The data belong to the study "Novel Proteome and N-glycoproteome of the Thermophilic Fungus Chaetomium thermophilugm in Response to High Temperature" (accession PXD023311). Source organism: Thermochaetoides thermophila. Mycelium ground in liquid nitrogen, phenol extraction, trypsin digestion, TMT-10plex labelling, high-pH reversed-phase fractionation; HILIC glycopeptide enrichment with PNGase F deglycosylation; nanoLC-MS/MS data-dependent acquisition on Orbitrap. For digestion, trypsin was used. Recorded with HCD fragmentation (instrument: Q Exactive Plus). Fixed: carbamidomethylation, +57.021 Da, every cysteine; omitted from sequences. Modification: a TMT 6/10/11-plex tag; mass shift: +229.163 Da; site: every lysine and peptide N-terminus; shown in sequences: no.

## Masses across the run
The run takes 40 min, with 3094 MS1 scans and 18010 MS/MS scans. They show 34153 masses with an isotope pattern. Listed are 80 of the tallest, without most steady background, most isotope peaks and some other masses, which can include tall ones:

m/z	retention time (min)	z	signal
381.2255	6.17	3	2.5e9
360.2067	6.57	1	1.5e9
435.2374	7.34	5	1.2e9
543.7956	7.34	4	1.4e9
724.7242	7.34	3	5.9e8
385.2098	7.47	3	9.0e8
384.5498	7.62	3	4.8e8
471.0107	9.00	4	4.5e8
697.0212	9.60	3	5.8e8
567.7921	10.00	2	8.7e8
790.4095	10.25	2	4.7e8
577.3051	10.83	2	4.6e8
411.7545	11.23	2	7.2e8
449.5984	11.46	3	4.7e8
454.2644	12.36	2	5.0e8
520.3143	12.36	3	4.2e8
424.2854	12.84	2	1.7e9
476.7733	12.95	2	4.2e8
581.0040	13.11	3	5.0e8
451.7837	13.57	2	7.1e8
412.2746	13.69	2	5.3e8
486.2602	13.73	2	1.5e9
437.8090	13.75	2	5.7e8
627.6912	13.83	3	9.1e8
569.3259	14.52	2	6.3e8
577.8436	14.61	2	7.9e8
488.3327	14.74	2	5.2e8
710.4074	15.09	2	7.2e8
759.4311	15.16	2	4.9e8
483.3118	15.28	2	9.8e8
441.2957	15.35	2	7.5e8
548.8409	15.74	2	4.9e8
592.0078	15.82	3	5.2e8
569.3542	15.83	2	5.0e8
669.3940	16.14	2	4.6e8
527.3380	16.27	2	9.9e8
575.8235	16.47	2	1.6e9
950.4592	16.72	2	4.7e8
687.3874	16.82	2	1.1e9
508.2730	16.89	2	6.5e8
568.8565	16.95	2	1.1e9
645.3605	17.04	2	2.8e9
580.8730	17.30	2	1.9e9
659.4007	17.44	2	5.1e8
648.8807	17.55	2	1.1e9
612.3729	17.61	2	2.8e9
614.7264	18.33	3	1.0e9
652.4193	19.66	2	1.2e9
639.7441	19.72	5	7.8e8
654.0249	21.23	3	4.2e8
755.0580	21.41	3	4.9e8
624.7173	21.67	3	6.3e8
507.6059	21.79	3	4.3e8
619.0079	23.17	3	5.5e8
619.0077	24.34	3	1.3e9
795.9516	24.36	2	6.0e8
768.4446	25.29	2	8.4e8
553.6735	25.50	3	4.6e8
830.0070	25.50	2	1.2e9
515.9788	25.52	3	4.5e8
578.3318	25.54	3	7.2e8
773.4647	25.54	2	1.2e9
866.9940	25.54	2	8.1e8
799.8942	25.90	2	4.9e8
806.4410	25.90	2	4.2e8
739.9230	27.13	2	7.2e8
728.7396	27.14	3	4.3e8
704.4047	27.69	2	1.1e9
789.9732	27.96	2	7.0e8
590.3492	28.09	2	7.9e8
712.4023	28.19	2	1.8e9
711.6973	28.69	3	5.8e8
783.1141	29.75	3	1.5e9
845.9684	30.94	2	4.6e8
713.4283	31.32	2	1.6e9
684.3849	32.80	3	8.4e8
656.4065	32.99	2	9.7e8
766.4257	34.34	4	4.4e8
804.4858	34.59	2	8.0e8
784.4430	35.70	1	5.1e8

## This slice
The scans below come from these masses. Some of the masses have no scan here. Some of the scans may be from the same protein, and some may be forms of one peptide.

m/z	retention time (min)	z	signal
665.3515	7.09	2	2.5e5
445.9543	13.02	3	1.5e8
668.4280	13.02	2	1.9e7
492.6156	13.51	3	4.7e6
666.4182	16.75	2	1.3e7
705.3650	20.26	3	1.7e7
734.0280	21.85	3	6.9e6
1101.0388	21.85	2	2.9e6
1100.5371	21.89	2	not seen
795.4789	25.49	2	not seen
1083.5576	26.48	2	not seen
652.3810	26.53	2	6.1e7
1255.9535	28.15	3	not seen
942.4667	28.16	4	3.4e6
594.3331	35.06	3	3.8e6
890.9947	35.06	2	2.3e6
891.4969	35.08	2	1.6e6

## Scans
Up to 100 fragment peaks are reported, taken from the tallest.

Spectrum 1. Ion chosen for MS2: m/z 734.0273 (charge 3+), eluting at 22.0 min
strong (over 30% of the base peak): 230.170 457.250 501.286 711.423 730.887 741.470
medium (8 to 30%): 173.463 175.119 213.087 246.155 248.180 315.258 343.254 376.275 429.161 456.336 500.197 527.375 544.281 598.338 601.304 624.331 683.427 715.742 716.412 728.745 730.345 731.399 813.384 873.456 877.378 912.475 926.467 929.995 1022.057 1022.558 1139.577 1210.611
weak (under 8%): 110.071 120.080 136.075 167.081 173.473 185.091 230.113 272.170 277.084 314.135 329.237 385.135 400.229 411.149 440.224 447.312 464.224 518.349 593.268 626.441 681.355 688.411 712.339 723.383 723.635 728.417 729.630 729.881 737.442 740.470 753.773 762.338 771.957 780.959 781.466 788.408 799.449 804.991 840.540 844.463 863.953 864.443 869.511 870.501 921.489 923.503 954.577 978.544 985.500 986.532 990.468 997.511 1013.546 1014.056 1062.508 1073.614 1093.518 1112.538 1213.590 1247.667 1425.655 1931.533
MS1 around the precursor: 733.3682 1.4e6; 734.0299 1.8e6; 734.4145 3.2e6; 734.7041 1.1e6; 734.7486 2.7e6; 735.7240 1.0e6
Peptide call: VGDPLPDTDALM[Oxidation]EGSPGQR
Chance of being right: 0.99
Protein: Redoxin domain-containing protein (CTHT_0017520, G0S2K2, Chaetomium thermophilum)
Peak identities: y1 at 175.119; y4 at 457.250; y5 at 544.281; y6 at 601.304; y7 at 730.345; y8 at 877.378; y9 at 990.468; b1 at 329.237; b3 at 501.286; b4 at 598.338; b5 at 711.423; b7 at 923.503; b9 at 1139.577; b10 at 1210.611; y4-NH3 at 440.224; y7-H2O at 712.339; y8-CH4SO at 813.384; y9-CH4SO at 926.467; y14-CH4SO at 1425.655; a5 at 683.427; internal PDT at 314.135; internal PDTD at 429.161; internal PDTDA at 500.197; tag ion at 230.170

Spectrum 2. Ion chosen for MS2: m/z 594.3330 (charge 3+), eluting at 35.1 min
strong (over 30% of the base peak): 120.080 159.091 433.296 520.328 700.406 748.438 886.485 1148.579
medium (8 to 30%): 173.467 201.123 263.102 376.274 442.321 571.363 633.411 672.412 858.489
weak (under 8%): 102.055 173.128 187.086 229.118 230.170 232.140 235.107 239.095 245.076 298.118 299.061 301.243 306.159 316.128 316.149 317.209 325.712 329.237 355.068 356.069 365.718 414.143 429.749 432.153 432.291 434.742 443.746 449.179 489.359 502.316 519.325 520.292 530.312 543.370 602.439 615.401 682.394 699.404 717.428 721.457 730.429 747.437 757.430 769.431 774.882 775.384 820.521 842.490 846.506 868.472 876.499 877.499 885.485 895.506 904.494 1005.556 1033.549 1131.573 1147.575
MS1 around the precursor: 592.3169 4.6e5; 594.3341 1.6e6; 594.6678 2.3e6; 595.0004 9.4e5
Peptide call: VLEEWFDLSGK
Chance of being right: 0.99
Protein: THUMP domain-containing protein (CTHT_0048500, G0SB11, Chaetomium thermophilum)
Peak identities: y1 at 376.274; y2 at 433.296; y3 at 520.328; y4 at 633.411; y4++ at 317.209; y5 at 748.438; y6 at 895.506; b1 at 329.237; b2 at 442.321; b3 at 571.363; b4 at 700.406; b5 at 886.485; b6 at 1033.549; b7 at 1148.579; y3-H2O at 502.316; y4-H2O at 615.401; y5-H2O at 730.429; y5-H2O++ at 365.718; y6-H2O at 877.499; b4-H2O at 682.394; b5-H2O at 868.472; a1 at 301.243; a3 at 543.370; a4 at 672.412; a5 at 858.489; a6 at 1005.556; internal LS-CO at 173.128; internal LS at 201.123; internal DL at 229.118; internal FD-CO at 235.107; internal FD at 263.102; internal EW-H2O at 298.118; internal EW at 316.128; internal DLS at 316.149; internal WFD at 449.179; imm E at 102.055; imm F at 120.080; imm W at 159.091; tag ion at 230.170

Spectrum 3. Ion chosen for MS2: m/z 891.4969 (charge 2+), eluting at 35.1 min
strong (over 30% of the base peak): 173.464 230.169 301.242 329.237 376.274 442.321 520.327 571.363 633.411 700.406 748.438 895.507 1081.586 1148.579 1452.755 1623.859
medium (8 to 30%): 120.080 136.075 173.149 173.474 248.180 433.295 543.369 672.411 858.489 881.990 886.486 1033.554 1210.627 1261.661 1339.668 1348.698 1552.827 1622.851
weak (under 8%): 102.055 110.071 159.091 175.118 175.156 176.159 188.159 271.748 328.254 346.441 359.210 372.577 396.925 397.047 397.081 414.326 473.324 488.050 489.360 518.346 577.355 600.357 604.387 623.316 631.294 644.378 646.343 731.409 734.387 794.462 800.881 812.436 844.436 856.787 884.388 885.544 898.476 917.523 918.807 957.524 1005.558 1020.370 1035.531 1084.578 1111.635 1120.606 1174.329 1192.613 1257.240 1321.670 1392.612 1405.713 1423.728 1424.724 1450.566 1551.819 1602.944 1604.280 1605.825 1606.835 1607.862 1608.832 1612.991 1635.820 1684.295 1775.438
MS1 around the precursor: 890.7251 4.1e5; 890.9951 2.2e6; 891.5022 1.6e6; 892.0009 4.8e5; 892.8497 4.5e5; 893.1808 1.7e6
Peptide call: VLEEWFDLSGK isolated at M+1
Chance of being right: 0.99
Protein: THUMP domain-containing protein (CTHT_0048500, G0SB11, Chaetomium thermophilum)
Peak identities: y1 at 376.274; y2 at 433.295; y3 at 520.327; y4 at 633.411; y5 at 748.438; y6 at 895.507; y7 at 1081.586; y8 at 1210.627; y9 at 1339.668; y10 at 1452.755; b1 at 329.237; b2 at 442.321; b3 at 571.363; b4 at 700.406; b5 at 886.486; b6 at 1033.554; b7 at 1148.579; b8 at 1261.661; b9 at 1348.698; b10 at 1405.713; y5-NH3 at 731.409; y8-H2O at 1192.613; y9-H2O at 1321.670; a1 at 301.242; a2 at 414.326; a3 at 543.369; a4 at 672.411; a5 at 858.489; a6 at 1005.558; p-H2O++ at 881.990; imm E at 102.055; imm F at 120.080; imm W at 159.091; tag ion at 230.169

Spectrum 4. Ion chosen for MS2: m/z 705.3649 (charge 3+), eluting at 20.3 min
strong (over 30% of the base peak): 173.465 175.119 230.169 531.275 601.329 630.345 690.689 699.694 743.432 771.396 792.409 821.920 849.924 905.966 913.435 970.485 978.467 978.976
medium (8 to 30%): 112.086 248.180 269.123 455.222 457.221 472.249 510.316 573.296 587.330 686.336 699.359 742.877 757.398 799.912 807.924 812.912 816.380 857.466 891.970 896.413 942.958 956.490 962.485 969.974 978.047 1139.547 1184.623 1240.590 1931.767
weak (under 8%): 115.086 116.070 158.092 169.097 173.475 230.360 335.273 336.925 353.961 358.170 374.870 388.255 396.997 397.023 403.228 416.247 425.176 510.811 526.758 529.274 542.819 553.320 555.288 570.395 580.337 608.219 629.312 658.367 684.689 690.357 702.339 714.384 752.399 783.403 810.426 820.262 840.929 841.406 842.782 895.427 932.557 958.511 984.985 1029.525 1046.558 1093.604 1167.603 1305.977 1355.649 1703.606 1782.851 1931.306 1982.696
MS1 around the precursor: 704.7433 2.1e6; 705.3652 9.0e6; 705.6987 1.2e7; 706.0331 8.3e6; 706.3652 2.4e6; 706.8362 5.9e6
Peptide call: WDVLNTSRPNETPAER
Chance of being right: 0.99
Protein: Putative rho-GTPase-activating protein (CTHT_0029220, G0S834, Chaetomium thermophilum)
Peak identities: y1 at 175.119; y4 at 472.249; y5 at 573.296; y6 at 702.339; y7 at 816.380; y8 at 913.435; y8++ at 457.221; y11++ at 629.312; y12++ at 686.336; y13++ at 742.877; y14++ at 792.409; y15++ at 849.924; b1 at 416.247; b2 at 531.275; b3 at 630.345; b4 at 743.432; b5 at 857.466; b6 at 958.511; b8++ at 601.329; b11++ at 771.396; b12++ at 821.920; b14++ at 905.966; b15++ at 970.485; y1-NH3 at 158.092; y3-NH3 at 358.170; y4-NH3 at 455.222; y5-H2O at 555.288; y8-H2O at 895.427; y8-NH3 at 896.413; y9-NH3++ at 526.758; y10-NH3 at 1139.547; y11-NH3 at 1240.590; y14-H2O++ at 783.403; y15-NH3++ at 841.406; b8-NH3 at 1184.623; b12-H2O++ at 812.912; a1 at 388.255; p-H2O+++ at 699.359; p-NH3+++ at 699.694; internal PA at 169.097; imm R-NH3 at 112.086; tag ion at 230.169

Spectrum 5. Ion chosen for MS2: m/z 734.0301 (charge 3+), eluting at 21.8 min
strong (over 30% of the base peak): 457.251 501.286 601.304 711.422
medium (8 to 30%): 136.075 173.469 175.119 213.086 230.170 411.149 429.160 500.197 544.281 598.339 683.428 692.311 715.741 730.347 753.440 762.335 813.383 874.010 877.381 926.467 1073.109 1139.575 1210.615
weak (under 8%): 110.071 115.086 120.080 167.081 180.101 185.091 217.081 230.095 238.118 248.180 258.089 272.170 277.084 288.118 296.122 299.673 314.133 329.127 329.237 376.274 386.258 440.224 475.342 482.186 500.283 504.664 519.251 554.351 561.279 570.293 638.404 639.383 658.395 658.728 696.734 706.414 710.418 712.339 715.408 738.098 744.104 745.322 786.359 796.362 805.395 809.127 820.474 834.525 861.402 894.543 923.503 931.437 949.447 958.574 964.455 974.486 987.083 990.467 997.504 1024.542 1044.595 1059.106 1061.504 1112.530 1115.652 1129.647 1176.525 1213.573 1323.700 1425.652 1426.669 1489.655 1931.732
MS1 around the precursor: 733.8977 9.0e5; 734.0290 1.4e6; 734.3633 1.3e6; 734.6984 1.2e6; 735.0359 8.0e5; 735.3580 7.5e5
Same precursor as scan 1 and at about the same time. The peaks in common include that scan's b10, y1, y4, y5, y6, y7, y8 and y9.
Peptide call: VGDPLPDTDALM[Oxidation]EGSPGQR
Chance of being right: 0.99
Protein: Redoxin domain-containing protein (CTHT_0017520, G0S2K2, Chaetomium thermophilum)
Peak identities: y1 at 175.119; y4 at 457.251; y5 at 544.281; y6 at 601.304; y7 at 730.347; y8 at 877.381; y9 at 990.467; y10 at 1061.504; y11 at 1176.525; y14 at 1489.655; b1 at 329.237; b2 at 386.258; b3 at 501.286; b4 at 598.339; b5 at 711.422; b7 at 923.503; b8 at 1024.542; b9 at 1139.575; b10 at 1210.615; b11 at 1323.700; y4-NH3 at 440.224; y7-H2O at 712.339; y8-CH4SO at 813.383; y9-CH4SO at 926.467; y10-CH4SO at 997.504; y11-CH4SO at 1112.530; y12-CH4SO at 1213.573; y14-CH4SO at 1425.652; a5 at 683.428; internal SP-H2O at 167.081; internal SP at 185.091; internal DP at 213.086; internal DT at 217.081; internal M[Oxidation]E at 277.084; internal TDA at 288.118; internal PDT-H2O at 296.122; internal PDT at 314.133; internal PDTD at 429.160; internal PDTDA at 500.197; tag ion at 230.170
Likely interfering peptide: SDEMIGSYAPNTDKQPVYVK (4+), giving y1 at 376.274; y2 at 475.342; y3 at 638.404; b4 at 692.311; b5 at 805.395; y5 at 834.525; b7 at 949.447

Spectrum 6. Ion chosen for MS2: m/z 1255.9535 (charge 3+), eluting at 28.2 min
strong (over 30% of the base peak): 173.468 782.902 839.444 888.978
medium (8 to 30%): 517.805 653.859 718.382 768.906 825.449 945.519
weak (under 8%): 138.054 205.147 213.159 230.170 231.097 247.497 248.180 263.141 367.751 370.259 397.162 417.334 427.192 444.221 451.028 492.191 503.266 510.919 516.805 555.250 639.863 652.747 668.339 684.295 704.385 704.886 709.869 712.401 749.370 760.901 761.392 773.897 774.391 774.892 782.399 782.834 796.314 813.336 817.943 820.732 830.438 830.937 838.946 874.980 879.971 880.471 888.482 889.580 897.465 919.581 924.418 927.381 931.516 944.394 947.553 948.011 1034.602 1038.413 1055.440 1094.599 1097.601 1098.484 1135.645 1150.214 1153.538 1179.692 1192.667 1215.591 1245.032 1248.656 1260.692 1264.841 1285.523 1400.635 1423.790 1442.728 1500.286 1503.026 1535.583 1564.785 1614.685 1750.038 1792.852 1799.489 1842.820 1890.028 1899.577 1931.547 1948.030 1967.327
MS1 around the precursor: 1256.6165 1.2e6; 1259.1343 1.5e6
Peptide call: KFANDTGNEELVLPGSGQQEENQTETEVIM
Chance of being right: 0.90
Protein: Nab2-like CCCH zinc finger domain-containing protein (CTHT_0057680, G0SCL7, Chaetomium thermophilum)
Peak identities: y2 at 263.141; b2++ at 367.751; b4 at 919.581; b5 at 1034.602; b5++ at 517.805; b6 at 1135.645; b7 at 1192.667; b8++ at 653.859; b9++ at 718.382; b10 at 1564.785; b10++ at 782.902; b11++ at 839.444; b12++ at 888.978; b13 at 1890.028; b13++ at 945.519; b9-NH3++ at 709.869; b10-H2O++ at 773.897; b10-NH3++ at 774.391; b11-H2O++ at 830.438; b11-NH3++ at 830.937; b12-H2O++ at 879.971; b12-NH3++ at 880.471; internal LV at 213.159; internal TE at 231.097; internal PGSGQ at 427.192; internal PGSGQQ at 555.250; tag ion at 230.170; b10-NH3++ 13C at 774.892

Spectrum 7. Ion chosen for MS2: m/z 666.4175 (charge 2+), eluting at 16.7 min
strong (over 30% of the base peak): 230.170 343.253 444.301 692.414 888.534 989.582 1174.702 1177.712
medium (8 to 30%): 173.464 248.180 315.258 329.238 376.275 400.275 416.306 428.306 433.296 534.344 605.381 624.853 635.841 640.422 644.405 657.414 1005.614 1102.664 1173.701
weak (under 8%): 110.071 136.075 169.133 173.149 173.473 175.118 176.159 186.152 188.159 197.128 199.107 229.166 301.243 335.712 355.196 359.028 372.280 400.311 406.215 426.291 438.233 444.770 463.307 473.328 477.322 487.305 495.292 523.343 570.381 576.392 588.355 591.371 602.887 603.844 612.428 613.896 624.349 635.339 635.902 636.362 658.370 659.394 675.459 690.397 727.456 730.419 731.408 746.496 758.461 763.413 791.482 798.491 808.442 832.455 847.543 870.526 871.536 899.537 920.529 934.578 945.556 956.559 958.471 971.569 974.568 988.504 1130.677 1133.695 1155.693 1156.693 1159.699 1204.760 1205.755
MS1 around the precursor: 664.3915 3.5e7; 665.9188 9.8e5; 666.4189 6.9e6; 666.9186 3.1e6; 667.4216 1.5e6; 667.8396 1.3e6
Peptide call: LTPVSATGK
Chance of being right: 0.99
Protein: THUMP domain-containing protein (CTHT_0048500, G0SB11, Chaetomium thermophilum)
Peak identities: y1 at 376.275; y2 at 433.296; y3 at 534.344; y4 at 605.381; y5 at 692.414; y6 at 791.482; y7 at 888.534; y7++ at 444.770; y8 at 989.582; y8++ at 495.292; b1 at 343.253; b2 at 444.301; b4 at 640.422; b5 at 727.456; b6 at 798.491; b7 at 899.537; b8 at 956.559; y4-NH3 at 588.355; y7-H2O at 870.526; y8-H2O at 971.569; b2-H2O at 426.291; b3-H2O at 523.343; a1 at 315.258; a2 at 416.306; a4 at 612.428; p-H2O++ at 657.414; internal PV-CO at 169.133; internal PV at 197.128; internal TP at 199.107; internal PVSA at 355.196; tag ion at 230.170

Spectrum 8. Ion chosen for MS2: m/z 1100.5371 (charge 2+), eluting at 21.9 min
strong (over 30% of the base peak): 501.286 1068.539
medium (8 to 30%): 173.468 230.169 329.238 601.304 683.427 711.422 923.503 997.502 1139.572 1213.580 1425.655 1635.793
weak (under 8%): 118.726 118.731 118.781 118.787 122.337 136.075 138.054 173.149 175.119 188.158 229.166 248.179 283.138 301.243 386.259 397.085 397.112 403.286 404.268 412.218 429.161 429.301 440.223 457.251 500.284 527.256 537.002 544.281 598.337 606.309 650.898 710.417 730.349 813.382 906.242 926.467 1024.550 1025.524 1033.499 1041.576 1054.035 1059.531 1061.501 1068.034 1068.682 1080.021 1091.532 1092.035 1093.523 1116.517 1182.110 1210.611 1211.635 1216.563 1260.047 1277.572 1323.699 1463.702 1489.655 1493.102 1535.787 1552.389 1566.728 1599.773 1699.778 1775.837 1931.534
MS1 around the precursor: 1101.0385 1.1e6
Same neutral mass as scan 1, in a different charge state and at about the same time. Recurring here: scan 1's b7, b9, b10, y1, y4, y5, y6 and y7.
Peptide call: VGDPLPDTDALM[Oxidation]EGSPGQR
Chance of being right: 0.99
Protein: Redoxin domain-containing protein (CTHT_0017520, G0S2K2, Chaetomium thermophilum)
Peak identities: y1 at 175.119; y4 at 457.251; y5 at 544.281; y6 at 601.304; y7 at 730.349; y10 at 1061.501; y12 at 1277.572; y14 at 1489.655; y16 at 1699.778; b1 at 329.238; b2 at 386.259; b3 at 501.286; b4 at 598.337; b5 at 711.422; b7 at 923.503; b8 at 1024.550; b9 at 1139.572; b10 at 1210.611; b11 at 1323.699; b13 at 1599.773; y4-NH3 at 440.223; y5-NH3 at 527.256; y8-CH4SO at 813.382; y9-CH4SO at 926.467; y10-CH4SO at 997.502; y12-CH4SO at 1213.580; y14-CH4SO at 1425.655; y16-CH4SO at 1635.793; a1 at 301.243; a5 at 683.427; p-CH4SO++ at 1068.539; p-H2O++ at 1091.532; p-NH3++ at 1092.035; internal PGQ at 283.138; internal PDTD at 429.161; tag ion at 230.169

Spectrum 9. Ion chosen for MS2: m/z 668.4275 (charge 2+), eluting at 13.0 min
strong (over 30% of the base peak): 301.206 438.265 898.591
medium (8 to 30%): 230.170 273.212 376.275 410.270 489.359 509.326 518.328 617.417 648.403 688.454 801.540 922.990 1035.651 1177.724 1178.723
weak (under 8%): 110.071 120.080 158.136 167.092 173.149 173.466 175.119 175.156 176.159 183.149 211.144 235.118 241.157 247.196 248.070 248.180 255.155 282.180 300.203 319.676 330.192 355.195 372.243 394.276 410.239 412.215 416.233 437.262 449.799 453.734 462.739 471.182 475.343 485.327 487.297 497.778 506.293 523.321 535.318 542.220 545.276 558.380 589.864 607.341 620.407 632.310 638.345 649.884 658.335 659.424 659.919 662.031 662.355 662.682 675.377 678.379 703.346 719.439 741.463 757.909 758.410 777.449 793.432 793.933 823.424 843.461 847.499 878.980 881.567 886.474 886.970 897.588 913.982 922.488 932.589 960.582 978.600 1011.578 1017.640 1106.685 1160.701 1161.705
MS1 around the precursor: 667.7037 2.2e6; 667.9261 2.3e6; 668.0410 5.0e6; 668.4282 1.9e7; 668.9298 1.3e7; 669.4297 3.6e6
Peptide call: AHPIAQLK
Chance of being right: 0.99
Protein: Homoserine dehydrogenase (CTHT_0043810, G0S8X8, Chaetomium thermophilum)
Peak identities: y1 at 376.275; y2 at 489.359; y3 at 617.417; y4 at 688.454; y5 at 801.540; y6 at 898.591; y6++ at 449.799; y7 at 1035.651; y7++ at 518.328; b1 at 301.206; b2 at 438.265; b3 at 535.318; b4 at 648.403; b5 at 719.439; b6 at 847.499; b7 at 960.582; y6-NH3 at 881.567; a1 at 273.212; a2 at 410.270; a4 at 620.407; a7 at 932.589; p-H2O++ at 659.424; p-NH3++ at 659.919; internal PI-CO at 183.149; internal PI at 211.144; internal HP at 235.118; internal PIA at 282.180; internal PIAQ at 410.239; internal PIAQL at 523.321; imm H at 110.071; tag ion at 230.170

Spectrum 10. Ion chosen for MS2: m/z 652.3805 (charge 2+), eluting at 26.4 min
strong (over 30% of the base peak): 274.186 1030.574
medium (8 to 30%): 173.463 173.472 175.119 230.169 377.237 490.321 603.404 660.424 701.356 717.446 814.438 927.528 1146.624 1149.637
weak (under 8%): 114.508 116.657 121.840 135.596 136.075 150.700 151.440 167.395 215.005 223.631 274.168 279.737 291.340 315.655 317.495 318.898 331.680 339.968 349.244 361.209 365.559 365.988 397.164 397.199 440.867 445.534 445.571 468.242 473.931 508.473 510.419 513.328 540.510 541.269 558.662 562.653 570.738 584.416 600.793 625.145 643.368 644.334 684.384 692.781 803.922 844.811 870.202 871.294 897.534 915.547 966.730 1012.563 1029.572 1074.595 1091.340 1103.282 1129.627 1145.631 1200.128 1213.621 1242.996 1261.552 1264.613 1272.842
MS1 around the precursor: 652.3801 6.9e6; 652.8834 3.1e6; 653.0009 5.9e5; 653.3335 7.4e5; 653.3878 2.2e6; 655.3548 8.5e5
Peptide call: FLLGGPTDVR
Chance of being right: 0.99
Protein: Putative mitochondrial outer membrane beta-barrel protein (CTHT_0046540, G0S9N6, Chaetomium thermophilum)
Peak identities: y1 at 175.119; y2 at 274.186; y6 at 644.334; y7 at 701.356; y8 at 814.438; y9 at 927.528; b1 at 377.237; b2 at 490.321; b3 at 603.404; b4 at 660.424; b5 at 717.446; b7 at 915.547; b8 at 1030.574; b7-H2O at 897.534; b8-H2O at 1012.563; a1 at 349.244; p-H2O++ at 643.368; tag ion at 230.169

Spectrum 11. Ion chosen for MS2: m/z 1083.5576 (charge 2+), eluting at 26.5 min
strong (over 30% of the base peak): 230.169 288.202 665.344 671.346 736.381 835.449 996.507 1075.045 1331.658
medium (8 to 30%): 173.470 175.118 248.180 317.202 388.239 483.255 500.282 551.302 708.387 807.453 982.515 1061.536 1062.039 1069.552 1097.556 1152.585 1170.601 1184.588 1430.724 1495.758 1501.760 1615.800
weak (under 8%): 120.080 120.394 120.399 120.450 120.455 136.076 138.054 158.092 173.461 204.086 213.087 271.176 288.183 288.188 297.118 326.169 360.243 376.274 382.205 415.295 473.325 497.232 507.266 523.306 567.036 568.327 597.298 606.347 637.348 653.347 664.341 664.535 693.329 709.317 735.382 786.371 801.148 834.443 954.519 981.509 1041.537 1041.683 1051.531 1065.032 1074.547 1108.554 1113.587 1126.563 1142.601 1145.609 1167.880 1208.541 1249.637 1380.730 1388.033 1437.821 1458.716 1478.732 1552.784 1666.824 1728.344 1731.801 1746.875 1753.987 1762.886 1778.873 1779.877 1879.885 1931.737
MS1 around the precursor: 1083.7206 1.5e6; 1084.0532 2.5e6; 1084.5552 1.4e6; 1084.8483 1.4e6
Peptide call: SAYNAVFSTPIN[Deamidated]GNPDLR
Chance of being right: 0.99
Protein: Putative mitochondrial outer membrane beta-barrel protein (CTHT_0046540, G0S9N6, Chaetomium thermophilum)
Peak identities: y1 at 175.118; y2 at 288.202; y4 at 500.282; y6 at 671.346; y7 at 786.371; y9 at 996.507; y10 at 1097.556; y11 at 1184.588; y12 at 1331.658; y13 at 1430.724; y14 at 1501.760; y15 at 1615.800; y16 at 1778.873; b1 at 317.202; b2 at 388.239; b3 at 551.302; b4 at 665.344; b5 at 736.381; b6 at 835.449; b7 at 982.515; b8 at 1069.552; b9 at 1170.601; b11 at 1380.730; b12 at 1495.758; b13 at 1552.784; b14 at 1666.824; y1-NH3 at 158.092; y2-NH3 at 271.176; y4-NH3 at 483.255; y5-NH3 at 597.298; b8-H2O at 1051.531; b9-H2O at 1152.585; b10-H2O at 1249.637; b12-NH3 at 1478.732; a2 at 360.243; a3 at 523.306; a4 at 637.348; a5 at 708.387; a6 at 807.453; a7 at 954.519; a9 at 1142.601; p-H2O++ at 1074.547; p-NH3++ at 1075.045; internal PD at 213.087; internal PIN[Deamidated] at 326.169; internal PIN[Deamidated]GN at 497.232; imm F at 120.080; imm Y at 136.076; tag ion at 230.169; y16 13C at 1779.877

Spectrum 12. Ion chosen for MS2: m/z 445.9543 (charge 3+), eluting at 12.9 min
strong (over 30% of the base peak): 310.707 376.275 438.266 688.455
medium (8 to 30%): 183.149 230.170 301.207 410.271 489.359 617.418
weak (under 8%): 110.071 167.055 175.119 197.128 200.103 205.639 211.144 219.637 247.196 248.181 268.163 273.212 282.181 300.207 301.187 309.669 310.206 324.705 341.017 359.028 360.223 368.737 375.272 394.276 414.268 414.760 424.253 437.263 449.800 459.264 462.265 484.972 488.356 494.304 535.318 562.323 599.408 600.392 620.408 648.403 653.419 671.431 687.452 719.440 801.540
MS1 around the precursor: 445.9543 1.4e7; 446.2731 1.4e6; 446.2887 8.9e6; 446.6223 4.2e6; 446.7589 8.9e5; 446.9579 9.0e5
Same neutral mass as scan 9, at another charge and at about the same time. Recurring here: that scan's b4, b5, y1, y2, y3, y4, y5 and y6++.
Peptide call: AHPIAQLK
Chance of being right: 0.99
Protein: Homoserine dehydrogenase (CTHT_0043810, G0S8X8, Chaetomium thermophilum)
Peak identities: y1 at 376.275; y2 at 489.359; y3 at 617.418; y4 at 688.455; y5 at 801.540; y6++ at 449.800; b1 at 301.207; b2 at 438.266; b2++ at 219.637; b3 at 535.318; b3++ at 268.163; b4 at 648.403; b4++ at 324.705; b5 at 719.440; b5++ at 360.223; b6++ at 424.253; y3-H2O at 599.408; y3-NH3 at 600.392; y4-NH3 at 671.431; a1 at 273.212; a2 at 410.271; a4 at 620.408; internal PI-CO at 183.149; internal AQ at 200.103; internal PI at 211.144; internal PIA at 282.181; imm H at 110.071; tag ion at 230.170

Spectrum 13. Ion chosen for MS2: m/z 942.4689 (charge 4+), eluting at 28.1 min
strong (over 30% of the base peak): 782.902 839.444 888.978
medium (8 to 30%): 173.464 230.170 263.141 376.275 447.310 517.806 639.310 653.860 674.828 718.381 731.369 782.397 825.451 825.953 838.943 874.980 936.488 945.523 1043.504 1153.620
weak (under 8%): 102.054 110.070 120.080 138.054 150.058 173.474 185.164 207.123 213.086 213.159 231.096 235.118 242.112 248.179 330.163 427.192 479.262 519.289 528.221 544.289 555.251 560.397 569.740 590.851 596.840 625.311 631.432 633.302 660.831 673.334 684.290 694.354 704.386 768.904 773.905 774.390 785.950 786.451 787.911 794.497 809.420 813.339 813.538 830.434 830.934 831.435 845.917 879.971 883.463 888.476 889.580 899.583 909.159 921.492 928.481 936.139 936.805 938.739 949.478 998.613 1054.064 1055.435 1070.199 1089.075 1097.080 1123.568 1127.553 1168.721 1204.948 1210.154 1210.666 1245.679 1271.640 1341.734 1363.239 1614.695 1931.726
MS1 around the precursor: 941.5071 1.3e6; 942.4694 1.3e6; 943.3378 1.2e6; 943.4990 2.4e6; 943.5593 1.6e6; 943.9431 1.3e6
Peptide call: KFANDTGNEELVLPGSGQQEENQTETEVIM isolated at M+1
Chance of being right: 0.85
Alternatives: another sequence or form - 0.15
Protein: Nab2-like CCCH zinc finger domain-containing protein (CTHT_0057680, G0SCL7, Chaetomium thermophilum)
Peak identities: y1 at 150.058; y2 at 263.141; b5++ at 517.806; b7++ at 596.840; b8++ at 653.860; b9++ at 718.381; b10++ at 782.902; b11++ at 839.444; b12++ at 888.978; b13++ at 945.523; b10-NH3++ at 774.390; b11-H2O++ at 830.434; b11-NH3++ at 830.934; b12-H2O++ at 879.971; internal LV-CO at 185.164; internal TE-H2O at 213.086; internal LV at 213.159; internal TE at 231.096; internal PGS at 242.112; internal TEV at 330.163; internal PGSGQ at 427.192; internal PGSGQQ at 555.251; imm E at 102.054; imm F at 120.080; tag ion at 230.170; b11-NH3++ 13C at 831.435

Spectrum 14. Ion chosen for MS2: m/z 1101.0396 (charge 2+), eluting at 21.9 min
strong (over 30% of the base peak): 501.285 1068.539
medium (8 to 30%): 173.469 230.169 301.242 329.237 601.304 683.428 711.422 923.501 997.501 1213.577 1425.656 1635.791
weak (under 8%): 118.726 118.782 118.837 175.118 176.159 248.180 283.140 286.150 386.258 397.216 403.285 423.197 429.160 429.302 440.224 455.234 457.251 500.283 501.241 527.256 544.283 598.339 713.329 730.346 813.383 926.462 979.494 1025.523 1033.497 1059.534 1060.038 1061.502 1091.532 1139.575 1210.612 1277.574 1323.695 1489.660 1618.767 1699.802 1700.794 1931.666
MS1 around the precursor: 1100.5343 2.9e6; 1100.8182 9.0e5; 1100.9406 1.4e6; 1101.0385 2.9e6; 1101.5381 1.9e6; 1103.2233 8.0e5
Peptide call: VGDPLPDTDALM[Oxidation]EGSPGQR isolated at M+1
Chance of being right: 0.99
Protein: Redoxin domain-containing protein (CTHT_0017520, G0S2K2, Chaetomium thermophilum)
Peak identities: y1 at 175.118; y4 at 457.251; y5 at 544.283; y6 at 601.304; y7 at 730.346; y10 at 1061.502; y12 at 1277.574; y14 at 1489.660; y16 at 1699.802; b1 at 329.237; b2 at 386.258; b3 at 501.285; b4 at 598.339; b5 at 711.422; b7 at 923.501; b9 at 1139.575; b10 at 1210.612; b11 at 1323.695; y2-NH3 at 286.150; y4-NH3 at 440.224; y5-NH3 at 527.256; y8-CH4SO at 813.383; y9-CH4SO at 926.462; y10-CH4SO at 997.501; y12-CH4SO at 1213.577; y14-CH4SO at 1425.656; y16-CH4SO at 1635.791; a1 at 301.242; a5 at 683.428; p-CH4SO++ at 1068.539; p-H2O++ at 1091.532; internal PGQ at 283.140; internal PDTD at 429.160; tag ion at 230.169; y16 13C at 1700.794

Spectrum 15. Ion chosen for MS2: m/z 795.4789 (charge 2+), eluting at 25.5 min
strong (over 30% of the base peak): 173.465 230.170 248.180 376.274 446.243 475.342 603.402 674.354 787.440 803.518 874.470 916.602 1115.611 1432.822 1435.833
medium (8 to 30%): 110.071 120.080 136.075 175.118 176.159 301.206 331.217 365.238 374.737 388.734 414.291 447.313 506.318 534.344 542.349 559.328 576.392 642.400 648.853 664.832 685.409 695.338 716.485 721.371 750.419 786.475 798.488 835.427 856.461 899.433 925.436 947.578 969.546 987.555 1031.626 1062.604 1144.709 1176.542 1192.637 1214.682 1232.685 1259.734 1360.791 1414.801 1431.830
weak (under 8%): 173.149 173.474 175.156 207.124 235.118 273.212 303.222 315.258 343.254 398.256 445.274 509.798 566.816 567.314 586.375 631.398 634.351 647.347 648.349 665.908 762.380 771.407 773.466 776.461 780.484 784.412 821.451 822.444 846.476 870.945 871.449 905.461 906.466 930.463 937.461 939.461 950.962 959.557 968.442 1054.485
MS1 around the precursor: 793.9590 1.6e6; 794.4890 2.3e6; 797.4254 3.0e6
Peptide call: TDLDISIQVK
Chance of being right: 0.99
Protein: Putative mitochondrial outer membrane beta-barrel protein (CTHT_0046540, G0S9N6, Chaetomium thermophilum)
Peak identities: y1 at 376.274; y2 at 475.342; y3 at 603.402; y4 at 716.485; y5 at 803.518; y6 at 916.602; y7 at 1031.626; y8 at 1144.709; y9 at 1259.734; b1 at 331.217; b2 at 446.243; b3 at 559.328; b4 at 674.354; b5 at 787.440; b6 at 874.470; b7 at 987.555; b8 at 1115.611; b9 at 1214.682; y3-NH3 at 586.375; b6-H2O at 856.461; b7-H2O at 969.546; a1 at 303.222; a6 at 846.476; a7 at 959.557; p-H2O++ at 786.475; tag ion at 230.170

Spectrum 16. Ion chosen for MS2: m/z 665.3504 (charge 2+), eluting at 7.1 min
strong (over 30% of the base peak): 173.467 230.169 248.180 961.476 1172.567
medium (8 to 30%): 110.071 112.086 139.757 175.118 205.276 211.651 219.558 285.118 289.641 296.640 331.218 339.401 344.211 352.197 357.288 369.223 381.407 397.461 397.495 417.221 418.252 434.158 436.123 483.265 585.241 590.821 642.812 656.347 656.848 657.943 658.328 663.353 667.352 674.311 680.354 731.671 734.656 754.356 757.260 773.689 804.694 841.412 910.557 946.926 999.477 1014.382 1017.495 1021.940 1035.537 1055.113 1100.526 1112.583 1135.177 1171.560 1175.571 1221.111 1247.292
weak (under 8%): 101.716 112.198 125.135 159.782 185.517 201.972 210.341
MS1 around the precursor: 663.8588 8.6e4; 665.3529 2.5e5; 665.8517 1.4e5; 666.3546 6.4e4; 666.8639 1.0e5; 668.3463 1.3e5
Peptide call: TSASSPGGSPPR
Chance of being right: 0.99
Protein: Uncharacterized protein (CTHT_0006400, G0RYE4, Chaetomium thermophilum)
Peak identities: y1 at 175.118; y3 at 369.223; y7 at 667.352; y9 at 841.412; y11 at 999.477; b1 at 331.218; b2 at 418.252; b5 at 663.353; b9 at 961.476; y3-NH3 at 352.197; p-H2O++ at 656.347; p-NH3++ at 656.848; imm R-NH3 at 112.086; tag ion at 230.169

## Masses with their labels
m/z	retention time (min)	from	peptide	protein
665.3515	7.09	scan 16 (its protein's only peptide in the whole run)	TSASSPGGSPPR	Uncharacterized protein (G0RYE4) (rests on one peptide)
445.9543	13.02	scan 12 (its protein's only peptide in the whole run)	AHPIAQLK	Homoserine dehydrogenase (G0S8X8) (rests on one peptide)
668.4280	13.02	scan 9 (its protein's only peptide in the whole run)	AHPIAQLK	Homoserine dehydrogenase (G0S8X8) (rests on one peptide)
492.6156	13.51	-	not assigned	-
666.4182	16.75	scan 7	LTPVSATGK	THUMP domain-containing protein (G0SB11)
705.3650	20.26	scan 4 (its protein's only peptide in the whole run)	WDVLNTSRPNETPAER	Putative rho-GTPase-activating protein (G0S834) (rests on one peptide)
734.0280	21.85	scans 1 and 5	VGDPLPDTDALM[Oxidation]EGSPGQR	Redoxin domain-containing protein (G0S2K2)
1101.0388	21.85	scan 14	VGDPLPDTDALM[Oxidation]EGSPGQR isolated at M+1	Redoxin domain-containing protein (G0S2K2)
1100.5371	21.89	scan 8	VGDPLPDTDALM[Oxidation]EGSPGQR	Redoxin domain-containing protein (G0S2K2)
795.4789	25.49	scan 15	TDLDISIQVK	Putative mitochondrial outer membrane beta-barrel protein (G0S9N6)
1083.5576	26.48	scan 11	SAYNAVFSTPIN[Deamidated]GNPDLR	Putative mitochondrial outer membrane beta-barrel protein (G0S9N6)
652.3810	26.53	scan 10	FLLGGPTDVR	Putative mitochondrial outer membrane beta-barrel protein (G0S9N6)
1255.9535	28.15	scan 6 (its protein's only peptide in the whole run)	KFANDTGNEELVLPGSGQQEENQTETEVIM	Nab2-like CCCH zinc finger domain-containing protein (G0SCL7) (rests on one peptide)
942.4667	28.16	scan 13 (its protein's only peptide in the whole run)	KFANDTGNEELVLPGSGQQEENQTETEVIM isolated at M+1	Nab2-like CCCH zinc finger domain-containing protein (G0SCL7) (rests on one peptide)
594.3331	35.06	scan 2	VLEEWFDLSGK	THUMP domain-containing protein (G0SB11)
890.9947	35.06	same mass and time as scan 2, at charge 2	VLEEWFDLSGK	THUMP domain-containing protein (G0SB11)
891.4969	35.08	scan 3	VLEEWFDLSGK isolated at M+1	THUMP domain-containing protein (G0SB11)

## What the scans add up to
- Scans 2, 3 and 7: 2 peptides of THUMP domain-containing protein (CTHT_0048500, G0SB11, Chaetomium thermophilum). These scans cover residues 206-214 and 227-237 of its 367 residues.
- Scans 10, 11 and 15: 3 peptides of Putative mitochondrial outer membrane beta-barrel protein (CTHT_0046540, G0S9N6, Chaetomium thermophilum). These scans cover residues 125-134, 182-199 and 362-371 of its 510 residues.